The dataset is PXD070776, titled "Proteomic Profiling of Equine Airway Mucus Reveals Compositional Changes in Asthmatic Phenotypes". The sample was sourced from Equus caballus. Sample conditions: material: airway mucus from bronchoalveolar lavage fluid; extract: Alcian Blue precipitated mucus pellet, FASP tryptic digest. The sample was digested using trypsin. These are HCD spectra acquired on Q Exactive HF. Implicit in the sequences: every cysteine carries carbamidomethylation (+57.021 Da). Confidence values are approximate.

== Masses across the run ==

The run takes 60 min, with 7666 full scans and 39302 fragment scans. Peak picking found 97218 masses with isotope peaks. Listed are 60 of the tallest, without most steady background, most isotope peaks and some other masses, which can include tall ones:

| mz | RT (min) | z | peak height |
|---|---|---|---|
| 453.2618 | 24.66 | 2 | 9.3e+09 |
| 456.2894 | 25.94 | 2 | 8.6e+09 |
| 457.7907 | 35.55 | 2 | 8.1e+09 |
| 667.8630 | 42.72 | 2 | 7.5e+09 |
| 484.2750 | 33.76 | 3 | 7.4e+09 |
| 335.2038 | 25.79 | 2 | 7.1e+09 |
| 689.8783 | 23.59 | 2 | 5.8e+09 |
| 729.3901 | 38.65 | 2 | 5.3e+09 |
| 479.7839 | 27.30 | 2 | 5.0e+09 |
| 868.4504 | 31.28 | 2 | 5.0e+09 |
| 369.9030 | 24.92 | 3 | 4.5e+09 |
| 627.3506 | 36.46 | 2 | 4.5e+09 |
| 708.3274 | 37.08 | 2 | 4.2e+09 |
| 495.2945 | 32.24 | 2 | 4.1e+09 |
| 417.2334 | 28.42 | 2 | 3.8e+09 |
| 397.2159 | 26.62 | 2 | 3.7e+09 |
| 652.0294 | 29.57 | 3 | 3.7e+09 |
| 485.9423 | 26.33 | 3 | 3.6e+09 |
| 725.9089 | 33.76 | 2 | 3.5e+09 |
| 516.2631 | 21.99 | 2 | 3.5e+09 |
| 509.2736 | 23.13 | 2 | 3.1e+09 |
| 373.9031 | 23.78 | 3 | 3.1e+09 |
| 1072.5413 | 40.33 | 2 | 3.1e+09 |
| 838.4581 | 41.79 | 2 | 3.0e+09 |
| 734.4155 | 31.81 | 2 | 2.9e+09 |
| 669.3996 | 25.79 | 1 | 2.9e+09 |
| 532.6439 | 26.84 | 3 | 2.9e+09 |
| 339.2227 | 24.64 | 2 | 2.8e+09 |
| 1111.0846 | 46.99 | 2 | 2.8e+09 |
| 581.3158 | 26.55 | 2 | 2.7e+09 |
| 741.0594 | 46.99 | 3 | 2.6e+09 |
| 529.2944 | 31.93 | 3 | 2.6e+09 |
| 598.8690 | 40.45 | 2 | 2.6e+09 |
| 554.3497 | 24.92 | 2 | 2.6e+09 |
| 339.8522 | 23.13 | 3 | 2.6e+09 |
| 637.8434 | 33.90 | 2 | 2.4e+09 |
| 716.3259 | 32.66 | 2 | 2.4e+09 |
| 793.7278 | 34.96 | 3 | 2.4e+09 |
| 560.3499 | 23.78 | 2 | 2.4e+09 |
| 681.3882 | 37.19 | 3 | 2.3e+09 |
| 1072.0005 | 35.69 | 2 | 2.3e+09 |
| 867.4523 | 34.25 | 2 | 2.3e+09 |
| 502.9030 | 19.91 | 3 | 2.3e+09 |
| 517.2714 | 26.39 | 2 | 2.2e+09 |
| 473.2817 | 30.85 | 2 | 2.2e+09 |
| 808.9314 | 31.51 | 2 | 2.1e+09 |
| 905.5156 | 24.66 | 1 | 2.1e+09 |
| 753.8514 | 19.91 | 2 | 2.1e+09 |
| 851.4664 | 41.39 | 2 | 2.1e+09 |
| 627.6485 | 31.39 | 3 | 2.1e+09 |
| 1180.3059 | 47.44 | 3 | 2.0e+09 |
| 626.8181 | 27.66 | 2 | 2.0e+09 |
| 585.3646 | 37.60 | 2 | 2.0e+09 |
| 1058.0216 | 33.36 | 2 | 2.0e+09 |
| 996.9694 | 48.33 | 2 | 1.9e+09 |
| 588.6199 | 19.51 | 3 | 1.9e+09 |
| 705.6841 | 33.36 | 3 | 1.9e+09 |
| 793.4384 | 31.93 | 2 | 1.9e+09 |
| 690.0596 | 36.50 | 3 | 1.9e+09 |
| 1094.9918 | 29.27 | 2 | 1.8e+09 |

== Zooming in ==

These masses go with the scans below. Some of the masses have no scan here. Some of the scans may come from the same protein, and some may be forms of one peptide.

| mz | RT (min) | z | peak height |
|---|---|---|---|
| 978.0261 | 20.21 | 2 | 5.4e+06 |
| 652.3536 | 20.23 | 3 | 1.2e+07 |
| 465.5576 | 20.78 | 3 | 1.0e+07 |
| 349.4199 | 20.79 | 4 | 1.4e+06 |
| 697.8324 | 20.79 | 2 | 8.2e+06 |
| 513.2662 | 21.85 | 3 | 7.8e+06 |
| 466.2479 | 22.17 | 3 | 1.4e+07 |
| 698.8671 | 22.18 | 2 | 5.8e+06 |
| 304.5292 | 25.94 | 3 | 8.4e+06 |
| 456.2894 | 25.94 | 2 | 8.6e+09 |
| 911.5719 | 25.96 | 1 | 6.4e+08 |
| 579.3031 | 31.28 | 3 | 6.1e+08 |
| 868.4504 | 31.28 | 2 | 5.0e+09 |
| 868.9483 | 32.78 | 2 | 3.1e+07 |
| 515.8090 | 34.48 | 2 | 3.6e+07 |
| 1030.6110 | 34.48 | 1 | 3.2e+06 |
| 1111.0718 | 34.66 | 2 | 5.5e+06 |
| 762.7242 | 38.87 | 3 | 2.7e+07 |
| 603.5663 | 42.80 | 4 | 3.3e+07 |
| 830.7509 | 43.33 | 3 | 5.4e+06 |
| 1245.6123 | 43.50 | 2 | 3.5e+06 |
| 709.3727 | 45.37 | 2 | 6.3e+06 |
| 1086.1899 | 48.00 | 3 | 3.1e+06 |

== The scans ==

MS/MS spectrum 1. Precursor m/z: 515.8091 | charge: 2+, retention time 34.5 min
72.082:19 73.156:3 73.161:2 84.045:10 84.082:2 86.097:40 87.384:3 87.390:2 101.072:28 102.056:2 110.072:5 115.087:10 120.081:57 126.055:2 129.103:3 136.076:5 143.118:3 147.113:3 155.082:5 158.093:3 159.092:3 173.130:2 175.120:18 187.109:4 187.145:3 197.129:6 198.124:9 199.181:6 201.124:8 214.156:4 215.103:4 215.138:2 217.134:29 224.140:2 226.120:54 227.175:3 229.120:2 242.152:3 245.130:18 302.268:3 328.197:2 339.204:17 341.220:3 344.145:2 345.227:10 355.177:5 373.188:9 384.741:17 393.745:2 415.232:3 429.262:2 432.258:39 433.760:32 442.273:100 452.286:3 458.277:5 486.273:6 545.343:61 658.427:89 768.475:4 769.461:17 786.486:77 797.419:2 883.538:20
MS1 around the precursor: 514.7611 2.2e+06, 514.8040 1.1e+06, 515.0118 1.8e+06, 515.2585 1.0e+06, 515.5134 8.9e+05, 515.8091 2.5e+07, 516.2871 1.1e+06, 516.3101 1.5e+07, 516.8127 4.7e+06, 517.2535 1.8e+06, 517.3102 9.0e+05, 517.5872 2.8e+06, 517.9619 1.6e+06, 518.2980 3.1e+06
Possible peptides:
- FPQLLSGIR - high, 99%
Protein: adenosylhomocysteinase (LOC100069299, A0A3Q2HUY8)
Matched peaks: 84.045 -> imm. Q-NH3 | 86.097 -> imm. L/I | 101.072 -> imm. Q | 120.081 -> imm. F | 158.093 -> y1-NH3 | 173.130 -> LS-CO internal | 175.120 -> y1 | 198.124 -> PQ-CO internal | 199.181 -> LL-CO internal | 201.124 -> LS internal | 214.156 -> QL-CO internal | 217.134 -> a2 | 226.120 -> PQ internal | 227.175 -> LL internal | 242.152 -> QL internal | 245.130 -> b2 | 328.197 -> y3-NH3 | 339.204 -> PQL internal | 345.227 -> y3 | 355.177 -> b3-H2O | 373.188 -> b3 | 384.741 -> y7-H2O(2+) | 393.745 -> y7(2+) | 415.232 -> y4-NH3 | 432.258 -> y4 | 433.760 -> y8-NH3(2+) | 442.273 -> y8(2+) | 452.286 -> PQLL internal | 458.277 -> a4 | 486.273 -> b4 | 545.343 -> y5 | 658.427 -> y6 | 768.475 -> y7-H2O | 769.461 -> y7-NH3 | 786.486 -> y7 | 883.538 -> y8

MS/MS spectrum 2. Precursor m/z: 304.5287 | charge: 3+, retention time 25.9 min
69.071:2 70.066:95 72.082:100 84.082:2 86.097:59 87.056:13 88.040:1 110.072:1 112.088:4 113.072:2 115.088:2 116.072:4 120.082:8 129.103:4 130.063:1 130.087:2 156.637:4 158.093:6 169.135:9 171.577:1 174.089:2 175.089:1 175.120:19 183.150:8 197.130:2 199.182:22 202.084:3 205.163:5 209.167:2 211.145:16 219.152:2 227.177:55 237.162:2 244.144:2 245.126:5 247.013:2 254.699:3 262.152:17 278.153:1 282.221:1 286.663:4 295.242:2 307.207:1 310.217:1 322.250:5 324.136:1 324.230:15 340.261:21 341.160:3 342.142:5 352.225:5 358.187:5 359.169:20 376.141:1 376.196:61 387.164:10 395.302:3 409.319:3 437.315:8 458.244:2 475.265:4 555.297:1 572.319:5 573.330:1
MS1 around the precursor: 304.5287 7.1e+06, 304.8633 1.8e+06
Possible peptides:
- IIIPVNSR - high, 99%
Protein: Joining chain of multimeric IgA and IgM (A0A9L0RV55)
Matched peaks: 70.066 -> imm. P | 72.082 -> imm. V | 86.097 -> imm. L/I | 87.056 -> imm. N | 112.088 -> imm. R-NH3 | 158.093 -> y1-NH3 | 169.135 -> PV-CO internal | 174.089 -> NS-CO internal | 175.120 -> y1 | 183.150 -> IP-CO internal | 197.130 -> PV internal | 199.182 -> a2 | 202.084 -> NS internal | 209.167 -> b2-H2O | 211.145 -> IP internal | 227.177 -> b2 | 244.144 -> y2-H2O | 245.126 -> y2-NH3 | 262.152 -> y2 | 278.153 -> y5-NH3(2+) | 286.663 -> y5(2+) | 322.250 -> b3-H2O | 324.230 -> IIP internal | 340.261 -> b3 | 358.187 -> y3-H2O | 359.169 -> y3-NH3 | 376.196 -> y3 | 409.319 -> a4 | 437.315 -> b4 | 475.265 -> y4 | 555.297 -> y5-NH3 | 572.319 -> y5

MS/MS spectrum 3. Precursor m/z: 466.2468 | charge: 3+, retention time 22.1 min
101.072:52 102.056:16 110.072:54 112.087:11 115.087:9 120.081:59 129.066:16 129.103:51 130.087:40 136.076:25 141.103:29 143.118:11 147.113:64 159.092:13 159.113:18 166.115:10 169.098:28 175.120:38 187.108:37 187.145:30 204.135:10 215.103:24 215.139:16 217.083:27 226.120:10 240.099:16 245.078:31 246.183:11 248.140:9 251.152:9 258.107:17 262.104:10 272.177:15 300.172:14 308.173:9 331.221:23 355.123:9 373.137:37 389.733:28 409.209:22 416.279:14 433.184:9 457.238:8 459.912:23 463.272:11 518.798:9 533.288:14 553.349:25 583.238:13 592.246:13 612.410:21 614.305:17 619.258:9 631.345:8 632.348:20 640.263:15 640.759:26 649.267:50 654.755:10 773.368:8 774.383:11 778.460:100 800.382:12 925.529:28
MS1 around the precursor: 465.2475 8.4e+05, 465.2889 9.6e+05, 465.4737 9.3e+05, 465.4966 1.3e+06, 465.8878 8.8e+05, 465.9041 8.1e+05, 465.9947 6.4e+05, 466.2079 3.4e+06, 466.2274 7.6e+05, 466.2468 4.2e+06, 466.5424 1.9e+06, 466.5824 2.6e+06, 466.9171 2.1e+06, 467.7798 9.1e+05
Possible peptides:
- VDEQFPQHGLVK - high, 99%
Protein: Immunoglobulin heavy constant epsilon (IGHE, A0A9L0S2W4)
Matched peaks: 101.072 -> imm. Q | 102.056 -> imm. E | 110.072 -> imm. H | 120.081 -> imm. F | 129.103 -> y1-H2O | 130.087 -> y1-NH3 | 147.113 -> y1 | 187.108 -> a2 | 215.103 -> b2 | 246.183 -> y2 | 308.173 -> HGL internal | 355.123 -> DEQ-H2O internal | 373.137 -> DEQ internal | 389.733 -> y7(2+) | 463.272 -> y8(2+) | 533.288 -> PQHGL internal | 553.349 -> y5 | 778.460 -> y7 | 925.529 -> y8

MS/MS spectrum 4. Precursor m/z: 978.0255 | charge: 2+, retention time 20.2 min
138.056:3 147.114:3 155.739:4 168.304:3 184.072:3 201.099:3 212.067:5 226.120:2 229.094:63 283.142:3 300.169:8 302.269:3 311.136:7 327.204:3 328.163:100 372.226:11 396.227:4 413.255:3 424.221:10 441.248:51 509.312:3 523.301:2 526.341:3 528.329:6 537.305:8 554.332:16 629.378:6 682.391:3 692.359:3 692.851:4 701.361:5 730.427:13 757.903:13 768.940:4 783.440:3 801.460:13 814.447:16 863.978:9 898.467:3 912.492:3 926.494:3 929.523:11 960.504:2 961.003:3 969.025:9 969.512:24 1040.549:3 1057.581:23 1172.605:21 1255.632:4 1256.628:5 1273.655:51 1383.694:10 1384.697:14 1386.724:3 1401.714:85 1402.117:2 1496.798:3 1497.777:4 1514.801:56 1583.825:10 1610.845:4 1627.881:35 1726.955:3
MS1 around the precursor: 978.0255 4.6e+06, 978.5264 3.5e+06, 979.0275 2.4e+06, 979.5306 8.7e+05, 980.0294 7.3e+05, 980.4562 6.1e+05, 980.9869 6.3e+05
Possible peptides:
- NNVLIQTDQQATTRPQK - high, 99%
Protein: Immunoglobulin heavy constant epsilon (IGHE, A0A9L0S2W4)
Matched peaks: 147.114 -> y1 | 201.099 -> a2 | 212.067 -> b2-NH3 | 226.120 -> PQ internal | 229.094 -> b2 | 300.169 -> a3 | 311.136 -> b3-NH3 | 327.204 -> NVL internal | 328.163 -> b3 | 372.226 -> y3 | 413.255 -> a4 | 424.221 -> b4-NH3 | 441.248 -> b4 | 526.341 -> a5 | 528.329 -> y4 | 537.305 -> b5-NH3 | 554.332 -> b5 | 629.378 -> y5 | 682.391 -> b6 | 692.359 -> y12-H2O(2+) | 692.851 -> y12-NH3(2+) | 701.361 -> y12(2+) | 730.427 -> y6 | 757.903 -> y13(2+) | 783.440 -> b7 | 801.460 -> y7 | 814.447 -> y14(2+) | 863.978 -> y15(2+) | 898.467 -> b8 | 912.492 -> y8-NH3 | 929.523 -> y8 | 969.025 -> prec-H2O(2+) | 969.512 -> prec-NH3(2+) | 1040.549 -> y9-NH3 | 1057.581 -> y9 | 1172.605 -> y10 | 1256.628 -> y11-NH3 | 1273.655 -> y11 | 1383.694 -> y12-H2O | 1384.697 -> y12-NH3 | 1401.714 -> y12 | 1496.798 -> y13-H2O | 1497.777 -> y13-NH3 | 1514.801 -> y13 | 1583.825 -> b14 | 1610.845 -> y14-NH3 | 1627.881 -> y14 | 1726.955 -> y15

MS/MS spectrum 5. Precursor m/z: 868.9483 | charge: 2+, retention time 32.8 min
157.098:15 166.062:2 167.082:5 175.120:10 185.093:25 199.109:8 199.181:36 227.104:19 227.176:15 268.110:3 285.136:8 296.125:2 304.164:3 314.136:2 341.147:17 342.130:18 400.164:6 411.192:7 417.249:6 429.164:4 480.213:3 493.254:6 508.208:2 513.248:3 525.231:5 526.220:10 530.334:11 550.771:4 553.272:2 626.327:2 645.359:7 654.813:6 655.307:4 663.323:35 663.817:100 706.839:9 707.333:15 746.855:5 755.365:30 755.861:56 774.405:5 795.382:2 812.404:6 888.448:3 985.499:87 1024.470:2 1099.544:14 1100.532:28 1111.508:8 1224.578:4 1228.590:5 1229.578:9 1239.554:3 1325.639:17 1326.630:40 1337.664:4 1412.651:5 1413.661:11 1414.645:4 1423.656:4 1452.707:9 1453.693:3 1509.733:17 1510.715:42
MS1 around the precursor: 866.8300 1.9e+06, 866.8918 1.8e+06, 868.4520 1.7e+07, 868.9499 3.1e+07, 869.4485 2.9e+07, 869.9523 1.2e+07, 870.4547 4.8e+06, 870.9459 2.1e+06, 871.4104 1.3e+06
Possible peptides:
- IIPSPEN[Deamidated]PNEDILER - high, 98%
Protein: Joining chain of multimeric IgA and IgM (A0A9L0RV55)
Matched peaks: 157.098 -> PS-CO internal | 167.082 -> PS-H2O internal | 175.120 -> y1 | 185.093 -> PS internal | 199.109 -> PE-CO internal | 199.181 -> a2 | 227.104 -> PE internal | 227.176 -> b2 | 296.125 -> SPE-H2O internal | 304.164 -> y2 | 314.136 -> SPE internal | 341.147 -> PNE internal | 342.130 -> PEN[Deamidated] internal | 411.192 -> PSPE internal | 417.249 -> y3 | 429.164 -> SPEN[Deamidated] internal | 493.254 -> y8(2+) | 526.220 -> PSPEN[Deamidated] internal | 530.334 -> y4 | 550.771 -> y9(2+) | 645.359 -> y5 | 654.813 -> y11-H2O(2+) | 655.307 -> y11-NH3(2+) | 663.817 -> y11(2+) | 707.333 -> y12(2+) | 746.855 -> y13-H2O(2+) | 755.861 -> y13(2+) | 774.405 -> y6 | 812.404 -> y14(2+) | 888.448 -> y7 | 985.499 -> y8 | 1100.532 -> y9 | 1229.578 -> y10 | 1326.630 -> y11 | 1413.661 -> y12 | 1510.715 -> y13

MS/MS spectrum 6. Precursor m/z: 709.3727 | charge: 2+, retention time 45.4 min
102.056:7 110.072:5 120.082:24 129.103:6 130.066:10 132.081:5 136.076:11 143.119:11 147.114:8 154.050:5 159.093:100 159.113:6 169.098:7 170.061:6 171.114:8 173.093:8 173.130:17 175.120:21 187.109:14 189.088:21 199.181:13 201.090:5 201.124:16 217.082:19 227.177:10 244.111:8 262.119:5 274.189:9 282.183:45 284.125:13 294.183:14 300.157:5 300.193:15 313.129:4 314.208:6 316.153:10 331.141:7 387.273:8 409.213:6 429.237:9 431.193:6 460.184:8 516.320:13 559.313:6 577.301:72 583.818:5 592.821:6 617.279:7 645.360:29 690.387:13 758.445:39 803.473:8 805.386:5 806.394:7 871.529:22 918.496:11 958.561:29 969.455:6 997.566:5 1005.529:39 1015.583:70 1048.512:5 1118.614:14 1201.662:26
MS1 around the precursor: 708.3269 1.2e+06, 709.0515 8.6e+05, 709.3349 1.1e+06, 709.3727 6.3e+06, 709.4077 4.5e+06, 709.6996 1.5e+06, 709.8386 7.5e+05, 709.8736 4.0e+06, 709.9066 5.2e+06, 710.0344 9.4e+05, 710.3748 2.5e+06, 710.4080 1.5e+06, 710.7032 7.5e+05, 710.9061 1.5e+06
Possible peptides:
- SEWGSLLEELVR - high, 99%
Protein: ATP-dependent 6-phosphofructokinase (PFKL, A0A9L0S0F5)
Matched peaks: 102.056 -> imm. E | 159.093 -> imm. W | 173.130 -> SL-CO internal | 175.120 -> y1 | 189.088 -> a2 | 199.181 -> LL-CO internal | 201.124 -> SL internal | 217.082 -> b2 | 227.177 -> LL internal | 244.111 -> WG internal | 274.189 -> y2 | 313.129 -> WGS-H2O internal | 314.208 -> SLL internal | 331.141 -> WGS internal | 387.273 -> y3 | 460.184 -> b4 | 516.320 -> y4 | 592.821 -> y10-NH3(2+) | 645.360 -> y5 | 758.445 -> y6 | 871.529 -> y7 | 958.561 -> y8 | 997.566 -> y9-H2O | 1015.583 -> y9 | 1201.662 -> y10
Likely also present: VSLLSDLLPADFK (2+, m/z 709.40): 147.114 -> y1 | 187.109 -> b2 | 294.183 -> y2 | 300.193 -> b3 | 409.213 -> y3 | 577.301 -> y5 | 690.387 -> y6 | 803.473 -> y7 | 918.496 -> y8 | 1005.529 -> y9 | 1118.614 -> y10

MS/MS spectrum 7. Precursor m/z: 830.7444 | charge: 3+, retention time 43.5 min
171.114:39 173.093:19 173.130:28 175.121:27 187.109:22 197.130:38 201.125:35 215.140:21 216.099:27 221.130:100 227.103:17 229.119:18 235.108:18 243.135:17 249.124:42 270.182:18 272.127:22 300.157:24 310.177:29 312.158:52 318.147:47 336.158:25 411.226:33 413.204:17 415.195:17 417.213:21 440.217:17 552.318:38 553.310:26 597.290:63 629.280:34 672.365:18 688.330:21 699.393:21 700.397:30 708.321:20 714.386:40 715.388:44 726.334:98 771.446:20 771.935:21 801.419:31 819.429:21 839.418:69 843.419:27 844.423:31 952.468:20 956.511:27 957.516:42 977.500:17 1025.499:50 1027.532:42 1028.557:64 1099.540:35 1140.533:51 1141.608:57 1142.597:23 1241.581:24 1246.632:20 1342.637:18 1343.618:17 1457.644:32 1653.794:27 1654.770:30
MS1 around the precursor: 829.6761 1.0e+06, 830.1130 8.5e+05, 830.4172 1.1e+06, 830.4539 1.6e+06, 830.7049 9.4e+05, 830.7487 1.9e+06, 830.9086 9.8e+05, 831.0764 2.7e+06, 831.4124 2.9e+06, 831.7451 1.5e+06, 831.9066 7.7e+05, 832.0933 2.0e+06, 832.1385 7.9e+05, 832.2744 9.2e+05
Possible peptides:
- TFSVTSTLPVDTTDWIEGETYK - high, 99%
Protein: Immunoglobulin heavy constant epsilon (IGHE, A0A9L0S2W4)
Matched peaks: 221.130 -> a2 | 249.124 -> b2 | 300.157 -> IEG internal | 310.177 -> y2 | 312.158 -> PVD internal | 318.147 -> b3-H2O | 336.158 -> b3 | 411.226 -> y3 | 413.204 -> PVDT internal | 417.213 -> b4-H2O | 597.290 -> y5 | 629.280 -> PVDTTD internal | 708.321 -> y6-H2O | 726.334 -> y6 | 819.429 -> b8-H2O | 839.418 -> y7 | 1025.499 -> y8 | 1140.533 -> y9 | 1241.581 -> y10 | 1457.644 -> y12

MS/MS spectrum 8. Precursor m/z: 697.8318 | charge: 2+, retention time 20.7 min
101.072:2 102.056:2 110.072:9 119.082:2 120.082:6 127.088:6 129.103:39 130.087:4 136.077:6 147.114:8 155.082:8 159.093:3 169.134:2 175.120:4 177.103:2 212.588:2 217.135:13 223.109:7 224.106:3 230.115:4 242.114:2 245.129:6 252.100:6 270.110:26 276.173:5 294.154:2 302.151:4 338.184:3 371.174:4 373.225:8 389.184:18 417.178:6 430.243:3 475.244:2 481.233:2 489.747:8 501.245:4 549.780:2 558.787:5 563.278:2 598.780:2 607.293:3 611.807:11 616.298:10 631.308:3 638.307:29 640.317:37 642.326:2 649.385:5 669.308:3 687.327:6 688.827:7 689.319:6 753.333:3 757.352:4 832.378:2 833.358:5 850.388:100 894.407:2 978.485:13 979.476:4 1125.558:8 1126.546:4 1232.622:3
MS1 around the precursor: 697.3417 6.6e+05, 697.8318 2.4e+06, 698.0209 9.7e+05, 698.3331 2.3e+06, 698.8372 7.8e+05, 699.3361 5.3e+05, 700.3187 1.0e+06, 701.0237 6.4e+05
Possible peptides:
- DGPFKPDHYRY - high, 99%
Protein: adenosylhomocysteinase (LOC100069299, A0A3Q2HUY8)
Matched peaks: 110.072 -> imm. H | 120.082 -> imm. F | 127.088 -> GP-CO internal | 136.077 -> imm. Y | 155.082 -> GP internal | 217.135 -> PF-CO internal | 242.114 -> a3 | 245.129 -> PF internal | 252.100 -> b3-H2O | 270.110 -> b3 | 276.173 -> FK internal | 302.151 -> GPF internal | 338.184 -> y2 | 373.225 -> PFK internal | 389.184 -> a4 | 417.178 -> b4 | 430.243 -> GPFK internal | 481.233 -> y7-NH3(2+) | 489.747 -> y7(2+) | 501.245 -> y3 | 563.278 -> y8(2+) | 598.780 -> b10-NH3(2+) | 607.293 -> b10(2+) | 611.807 -> y9(2+) | 631.308 -> y10-H2O(2+) | 638.307 -> y4 | 640.317 -> y10(2+) | 642.326 -> b6 | 669.308 -> PDHYR internal | 688.827 -> prec-H2O(2+) | 689.319 -> prec-NH3(2+) | 753.333 -> y5 | 757.352 -> b7 | 832.378 -> y6-H2O | 833.358 -> y6-NH3 | 850.388 -> y6 | 894.407 -> b8 | 978.485 -> y7 | 1125.558 -> y8

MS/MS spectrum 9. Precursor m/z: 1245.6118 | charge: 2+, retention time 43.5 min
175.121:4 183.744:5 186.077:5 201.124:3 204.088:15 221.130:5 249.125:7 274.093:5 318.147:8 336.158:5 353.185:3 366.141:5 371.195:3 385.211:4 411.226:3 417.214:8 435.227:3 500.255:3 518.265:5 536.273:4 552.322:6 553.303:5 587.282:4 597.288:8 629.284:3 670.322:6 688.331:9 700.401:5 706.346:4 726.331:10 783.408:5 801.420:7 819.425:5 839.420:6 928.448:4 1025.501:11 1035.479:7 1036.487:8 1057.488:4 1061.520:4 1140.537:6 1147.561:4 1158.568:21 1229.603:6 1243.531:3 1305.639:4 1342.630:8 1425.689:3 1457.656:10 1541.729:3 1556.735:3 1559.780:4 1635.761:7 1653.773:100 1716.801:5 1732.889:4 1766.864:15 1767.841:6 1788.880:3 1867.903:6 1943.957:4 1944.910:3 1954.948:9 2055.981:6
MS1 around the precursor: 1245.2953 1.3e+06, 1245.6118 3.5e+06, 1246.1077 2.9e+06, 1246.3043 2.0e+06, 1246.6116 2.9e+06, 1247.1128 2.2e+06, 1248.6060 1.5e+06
Same neutral mass as scan 7, in a different charge state and at about the same time. The peaks in common include that scan's b3, y3, y5, y6, y7, y8, y9 and y12.
Possible peptides:
- TFSVTSTLPVDTTDWIEGETYK - high, 99%
Protein: Immunoglobulin heavy constant epsilon (IGHE, A0A9L0S2W4)
Matched peaks: 201.124 -> VT internal | 221.130 -> a2 | 249.125 -> b2 | 318.147 -> b3-H2O | 336.158 -> b3 | 411.226 -> y3 | 417.214 -> b4-H2O | 435.227 -> b4 | 518.265 -> b5-H2O | 536.273 -> b5 | 597.288 -> y5 | 629.284 -> PVDTTD internal | 706.346 -> b7-H2O | 726.331 -> y6 | 819.425 -> b8-H2O | 839.420 -> y7 | 1025.501 -> y8 | 1140.537 -> y9 | 1342.630 -> y11 | 1457.656 -> y12 | 1556.735 -> y13 | 1635.761 -> y14-H2O | 1653.773 -> y14 | 1766.864 -> y15 | 1867.903 -> y16 | 1954.948 -> y17 | 2055.981 -> y18

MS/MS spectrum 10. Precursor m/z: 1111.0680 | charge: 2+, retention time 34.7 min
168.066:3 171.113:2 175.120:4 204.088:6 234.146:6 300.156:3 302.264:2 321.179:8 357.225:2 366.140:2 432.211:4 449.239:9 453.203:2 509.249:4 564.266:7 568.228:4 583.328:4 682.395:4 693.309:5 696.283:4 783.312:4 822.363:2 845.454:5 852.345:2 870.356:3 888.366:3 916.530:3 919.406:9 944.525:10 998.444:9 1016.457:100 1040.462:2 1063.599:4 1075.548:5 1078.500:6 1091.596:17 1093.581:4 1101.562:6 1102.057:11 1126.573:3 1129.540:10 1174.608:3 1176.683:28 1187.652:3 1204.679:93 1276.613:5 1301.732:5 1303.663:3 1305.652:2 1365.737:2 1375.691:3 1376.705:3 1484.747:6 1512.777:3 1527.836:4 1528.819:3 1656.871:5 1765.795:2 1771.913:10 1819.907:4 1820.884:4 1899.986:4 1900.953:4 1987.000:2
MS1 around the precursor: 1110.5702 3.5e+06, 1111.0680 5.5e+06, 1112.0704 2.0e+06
Possible peptides:
- RLSPEVYVFLPPEEDQSSK at M+1 - high, 99%
Protein: Immunoglobulin heavy constant epsilon (IGHE, A0A9L0S2W4)
Matched peaks: 234.146 -> y2 | 321.179 -> y3 | 357.225 -> b3 | 432.211 -> y4-NH3 | 449.239 -> y4 | 453.203 -> PPEE internal | 564.266 -> y5 | 568.228 -> PPEED internal | 583.328 -> b5 | 682.395 -> b6 | 693.309 -> y6 | 822.363 -> y7 | 845.454 -> b7 | 916.530 -> a8 | 919.406 -> y8 | 944.525 -> b8 | 998.444 -> y9-H2O | 1016.457 -> y9 | 1063.599 -> a9 | 1091.596 -> b9 | 1101.562 -> prec-H2O(2+) | 1102.057 -> prec-NH3(2+) | 1129.540 -> y10 | 1176.683 -> a10 | 1187.652 -> b10-NH3 | 1204.679 -> b10 | 1276.613 -> y11 | 1301.732 -> b11 | 1375.691 -> y12 | 1376.705 -> y12 M+1 | 1527.836 -> b13 | 1656.871 -> b14 | 1771.913 -> b15 | 1987.000 -> b17

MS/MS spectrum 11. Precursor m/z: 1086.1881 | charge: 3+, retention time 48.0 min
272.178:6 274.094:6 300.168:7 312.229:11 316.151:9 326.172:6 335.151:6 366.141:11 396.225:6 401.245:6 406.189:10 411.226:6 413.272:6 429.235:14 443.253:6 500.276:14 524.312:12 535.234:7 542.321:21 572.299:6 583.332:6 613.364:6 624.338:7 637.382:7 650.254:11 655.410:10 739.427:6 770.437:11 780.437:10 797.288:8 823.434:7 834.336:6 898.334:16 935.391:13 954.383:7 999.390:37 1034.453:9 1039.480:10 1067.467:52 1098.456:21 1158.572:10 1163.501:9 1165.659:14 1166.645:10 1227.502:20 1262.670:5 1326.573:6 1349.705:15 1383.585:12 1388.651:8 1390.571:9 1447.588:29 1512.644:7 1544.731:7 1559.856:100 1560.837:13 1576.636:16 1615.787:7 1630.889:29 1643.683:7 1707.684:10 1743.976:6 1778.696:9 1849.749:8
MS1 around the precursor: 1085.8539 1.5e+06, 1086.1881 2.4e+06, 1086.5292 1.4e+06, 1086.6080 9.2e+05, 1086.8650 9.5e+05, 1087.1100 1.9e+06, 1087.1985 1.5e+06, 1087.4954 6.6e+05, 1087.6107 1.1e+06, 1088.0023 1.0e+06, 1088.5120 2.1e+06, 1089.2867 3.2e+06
Possible peptides:
- VVITEIDPINALQAAMEGYEVTTM[Oxidation]DEACR at M+1 - high, 99%
Protein: adenosylhomocysteinase (LOC100069299, A0A3Q2HUY8)
Matched peaks: 312.229 -> b3 | 326.172 -> IDP internal | 335.151 -> y2 | 396.225 -> PINA internal | 406.189 -> y3 | 413.272 -> b4 | 443.253 -> VITE internal | 524.312 -> b5-H2O | 535.234 -> y4 | 542.321 -> b5 | 637.382 -> b6-H2O | 650.254 -> y5 | 655.410 -> b6 | 770.437 -> b7 | 797.288 -> y6 | 898.334 -> y7 | 935.391 -> y8-CH4SO | 999.390 -> y8 | 1098.456 -> y9 | 1163.501 -> y10-CH4SO | 1165.659 -> b11 | 1227.502 -> y10 | 1326.573 -> y11-CH4SO | 1383.585 -> y12-CH4SO | 1390.571 -> y11 | 1447.588 -> y12 | 1576.636 -> y13 | 1643.683 -> y14-CH4SO | 1707.684 -> y14 | 1778.696 -> y15 | 1849.749 -> y16

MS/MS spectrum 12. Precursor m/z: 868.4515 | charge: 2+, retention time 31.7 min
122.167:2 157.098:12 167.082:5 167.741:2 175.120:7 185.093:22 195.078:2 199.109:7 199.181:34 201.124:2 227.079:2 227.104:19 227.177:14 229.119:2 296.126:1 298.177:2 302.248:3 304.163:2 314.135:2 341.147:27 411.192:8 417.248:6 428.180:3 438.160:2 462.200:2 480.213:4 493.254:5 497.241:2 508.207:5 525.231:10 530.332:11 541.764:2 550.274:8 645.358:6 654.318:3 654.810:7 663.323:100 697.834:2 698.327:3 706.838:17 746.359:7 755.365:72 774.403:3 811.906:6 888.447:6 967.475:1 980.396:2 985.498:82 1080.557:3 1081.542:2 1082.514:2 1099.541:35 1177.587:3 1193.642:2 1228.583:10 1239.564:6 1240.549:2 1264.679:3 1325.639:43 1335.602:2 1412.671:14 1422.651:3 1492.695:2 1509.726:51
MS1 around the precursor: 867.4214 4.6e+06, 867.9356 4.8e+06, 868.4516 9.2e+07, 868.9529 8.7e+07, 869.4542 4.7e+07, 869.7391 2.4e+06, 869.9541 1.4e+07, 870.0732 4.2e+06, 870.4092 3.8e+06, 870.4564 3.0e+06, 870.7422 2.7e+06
Against scan 5, this peptide measures about 0.99 Da lighter. Recurring here: scan 5's y2, y3, y4, y5, y6, y7, y8 and y8(2+). Shifted by that mass, divided by the ion's charge: scan 5's y9 to 1099.541, y9(2+) to 550.274, y10 to 1228.583, y11 to 1325.639, y11(2+) to 663.323.
Possible peptides:
- IIPSPENPNEDILER - high, 99%
Protein: Joining chain of multimeric IgA and IgM (A0A9L0RV55)
Matched peaks: 157.098 -> PS-CO internal | 167.082 -> PS-H2O internal | 175.120 -> y1 | 185.093 -> PS internal | 199.109 -> PE-CO internal | 199.181 -> a2 | 201.124 -> DI-CO internal | 227.104 -> PE internal | 227.177 -> b2 | 229.119 -> DI internal | 296.126 -> SPE-H2O internal | 298.177 -> IPS internal | 304.163 -> y2 | 314.135 -> SPE internal | 341.147 -> PEN internal | 411.192 -> PSPE internal | 417.248 -> y3 | 428.180 -> SPEN internal | 493.254 -> y8(2+) | 525.231 -> PSPEN internal | 530.332 -> y4 | 541.764 -> y9-NH3(2+) | 550.274 -> y9(2+) | 645.358 -> y5 | 654.318 -> y11-H2O(2+) | 654.810 -> y11-NH3(2+) | 663.323 -> y11(2+) | 697.834 -> y12-H2O(2+) | 698.327 -> y12-NH3(2+) | 706.838 -> y12(2+) | 746.359 -> y13-H2O(2+) | 755.365 -> y13(2+) | 774.403 -> y6 | 811.906 -> y14(2+) | 888.447 -> y7 | 985.498 -> y8 | 1082.514 -> y9-NH3 | 1099.541 -> y9 | 1228.583 -> y10 | 1325.639 -> y11 | 1412.671 -> y12 | 1492.695 -> y13-NH3 | 1509.726 -> y13

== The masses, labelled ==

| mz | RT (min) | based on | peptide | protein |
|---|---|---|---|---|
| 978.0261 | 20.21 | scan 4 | NNVLIQTDQQATTRPQK | IGHE |
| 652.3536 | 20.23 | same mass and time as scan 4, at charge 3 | NNVLIQTDQQATTRPQK | IGHE |
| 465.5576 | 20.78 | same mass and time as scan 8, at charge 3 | DGPFKPDHYRY | adenosylhomocysteinase (A0A3Q2HUY8) |
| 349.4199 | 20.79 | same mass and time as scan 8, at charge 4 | DGPFKPDHYRY | adenosylhomocysteinase (A0A3Q2HUY8) |
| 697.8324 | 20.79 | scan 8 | DGPFKPDHYRY | adenosylhomocysteinase (A0A3Q2HUY8) |
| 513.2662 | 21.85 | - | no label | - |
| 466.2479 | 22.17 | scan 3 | VDEQFPQHGLVK | IGHE |
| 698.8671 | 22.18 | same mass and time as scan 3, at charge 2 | VDEQFPQHGLVK | IGHE |
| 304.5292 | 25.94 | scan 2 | IIIPVNSR | Joining chain of multimeric IgA and IgM (A0A9L0RV55) |
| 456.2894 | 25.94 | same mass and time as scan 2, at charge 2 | IIIPVNSR | Joining chain of multimeric IgA and IgM (A0A9L0RV55) |
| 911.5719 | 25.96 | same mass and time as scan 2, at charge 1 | IIIPVNSR | Joining chain of multimeric IgA and IgM (A0A9L0RV55) |
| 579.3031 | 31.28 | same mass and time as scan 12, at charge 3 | IIPSPENPNEDILER | Joining chain of multimeric IgA and IgM (A0A9L0RV55) |
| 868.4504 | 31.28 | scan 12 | IIPSPENPNEDILER | Joining chain of multimeric IgA and IgM (A0A9L0RV55) |
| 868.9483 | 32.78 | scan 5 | IIPSPEN[Deamidated]PNEDILER | Joining chain of multimeric IgA and IgM (A0A9L0RV55) |
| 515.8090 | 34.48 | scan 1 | FPQLLSGIR | adenosylhomocysteinase (A0A3Q2HUY8) |
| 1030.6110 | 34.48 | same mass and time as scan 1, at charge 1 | FPQLLSGIR | adenosylhomocysteinase (A0A3Q2HUY8) |
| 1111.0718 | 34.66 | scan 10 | RLSPEVYVFLPPEEDQSSK at M+1 | IGHE |
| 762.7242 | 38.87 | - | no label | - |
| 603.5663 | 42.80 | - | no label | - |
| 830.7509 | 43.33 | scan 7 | TFSVTSTLPVDTTDWIEGETYK | IGHE |
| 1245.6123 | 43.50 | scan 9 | TFSVTSTLPVDTTDWIEGETYK | IGHE |
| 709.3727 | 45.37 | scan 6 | SEWGSLLEELVR | PFKL |
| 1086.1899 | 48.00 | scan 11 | VVITEIDPINALQAAMEGYEVTTM[Oxidation]DEACR at M+1 | adenosylhomocysteinase (A0A3Q2HUY8) |

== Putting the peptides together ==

- Scans 1, 8 and 11: 3 peptides of adenosylhomocysteinase (LOC100069299, A0A3Q2HUY8). These scans cover residues 115-123, 211-239 and 394-404 of its 404 residues.
- Scans 2, 5 and 12: 2 peptides of Joining chain of multimeric IgA and IgM (A0A9L0RV55). These scans cover residues 238-252 and 256-263 of its 351 residues.
- Scans 3, 4, 7, 9 and 10: 4 peptides of Immunoglobulin heavy constant epsilon (IGHE, A0A9L0S2W4). These scans cover residues 160-171, 281-302, 325-343 and 367-383 of its 504 residues.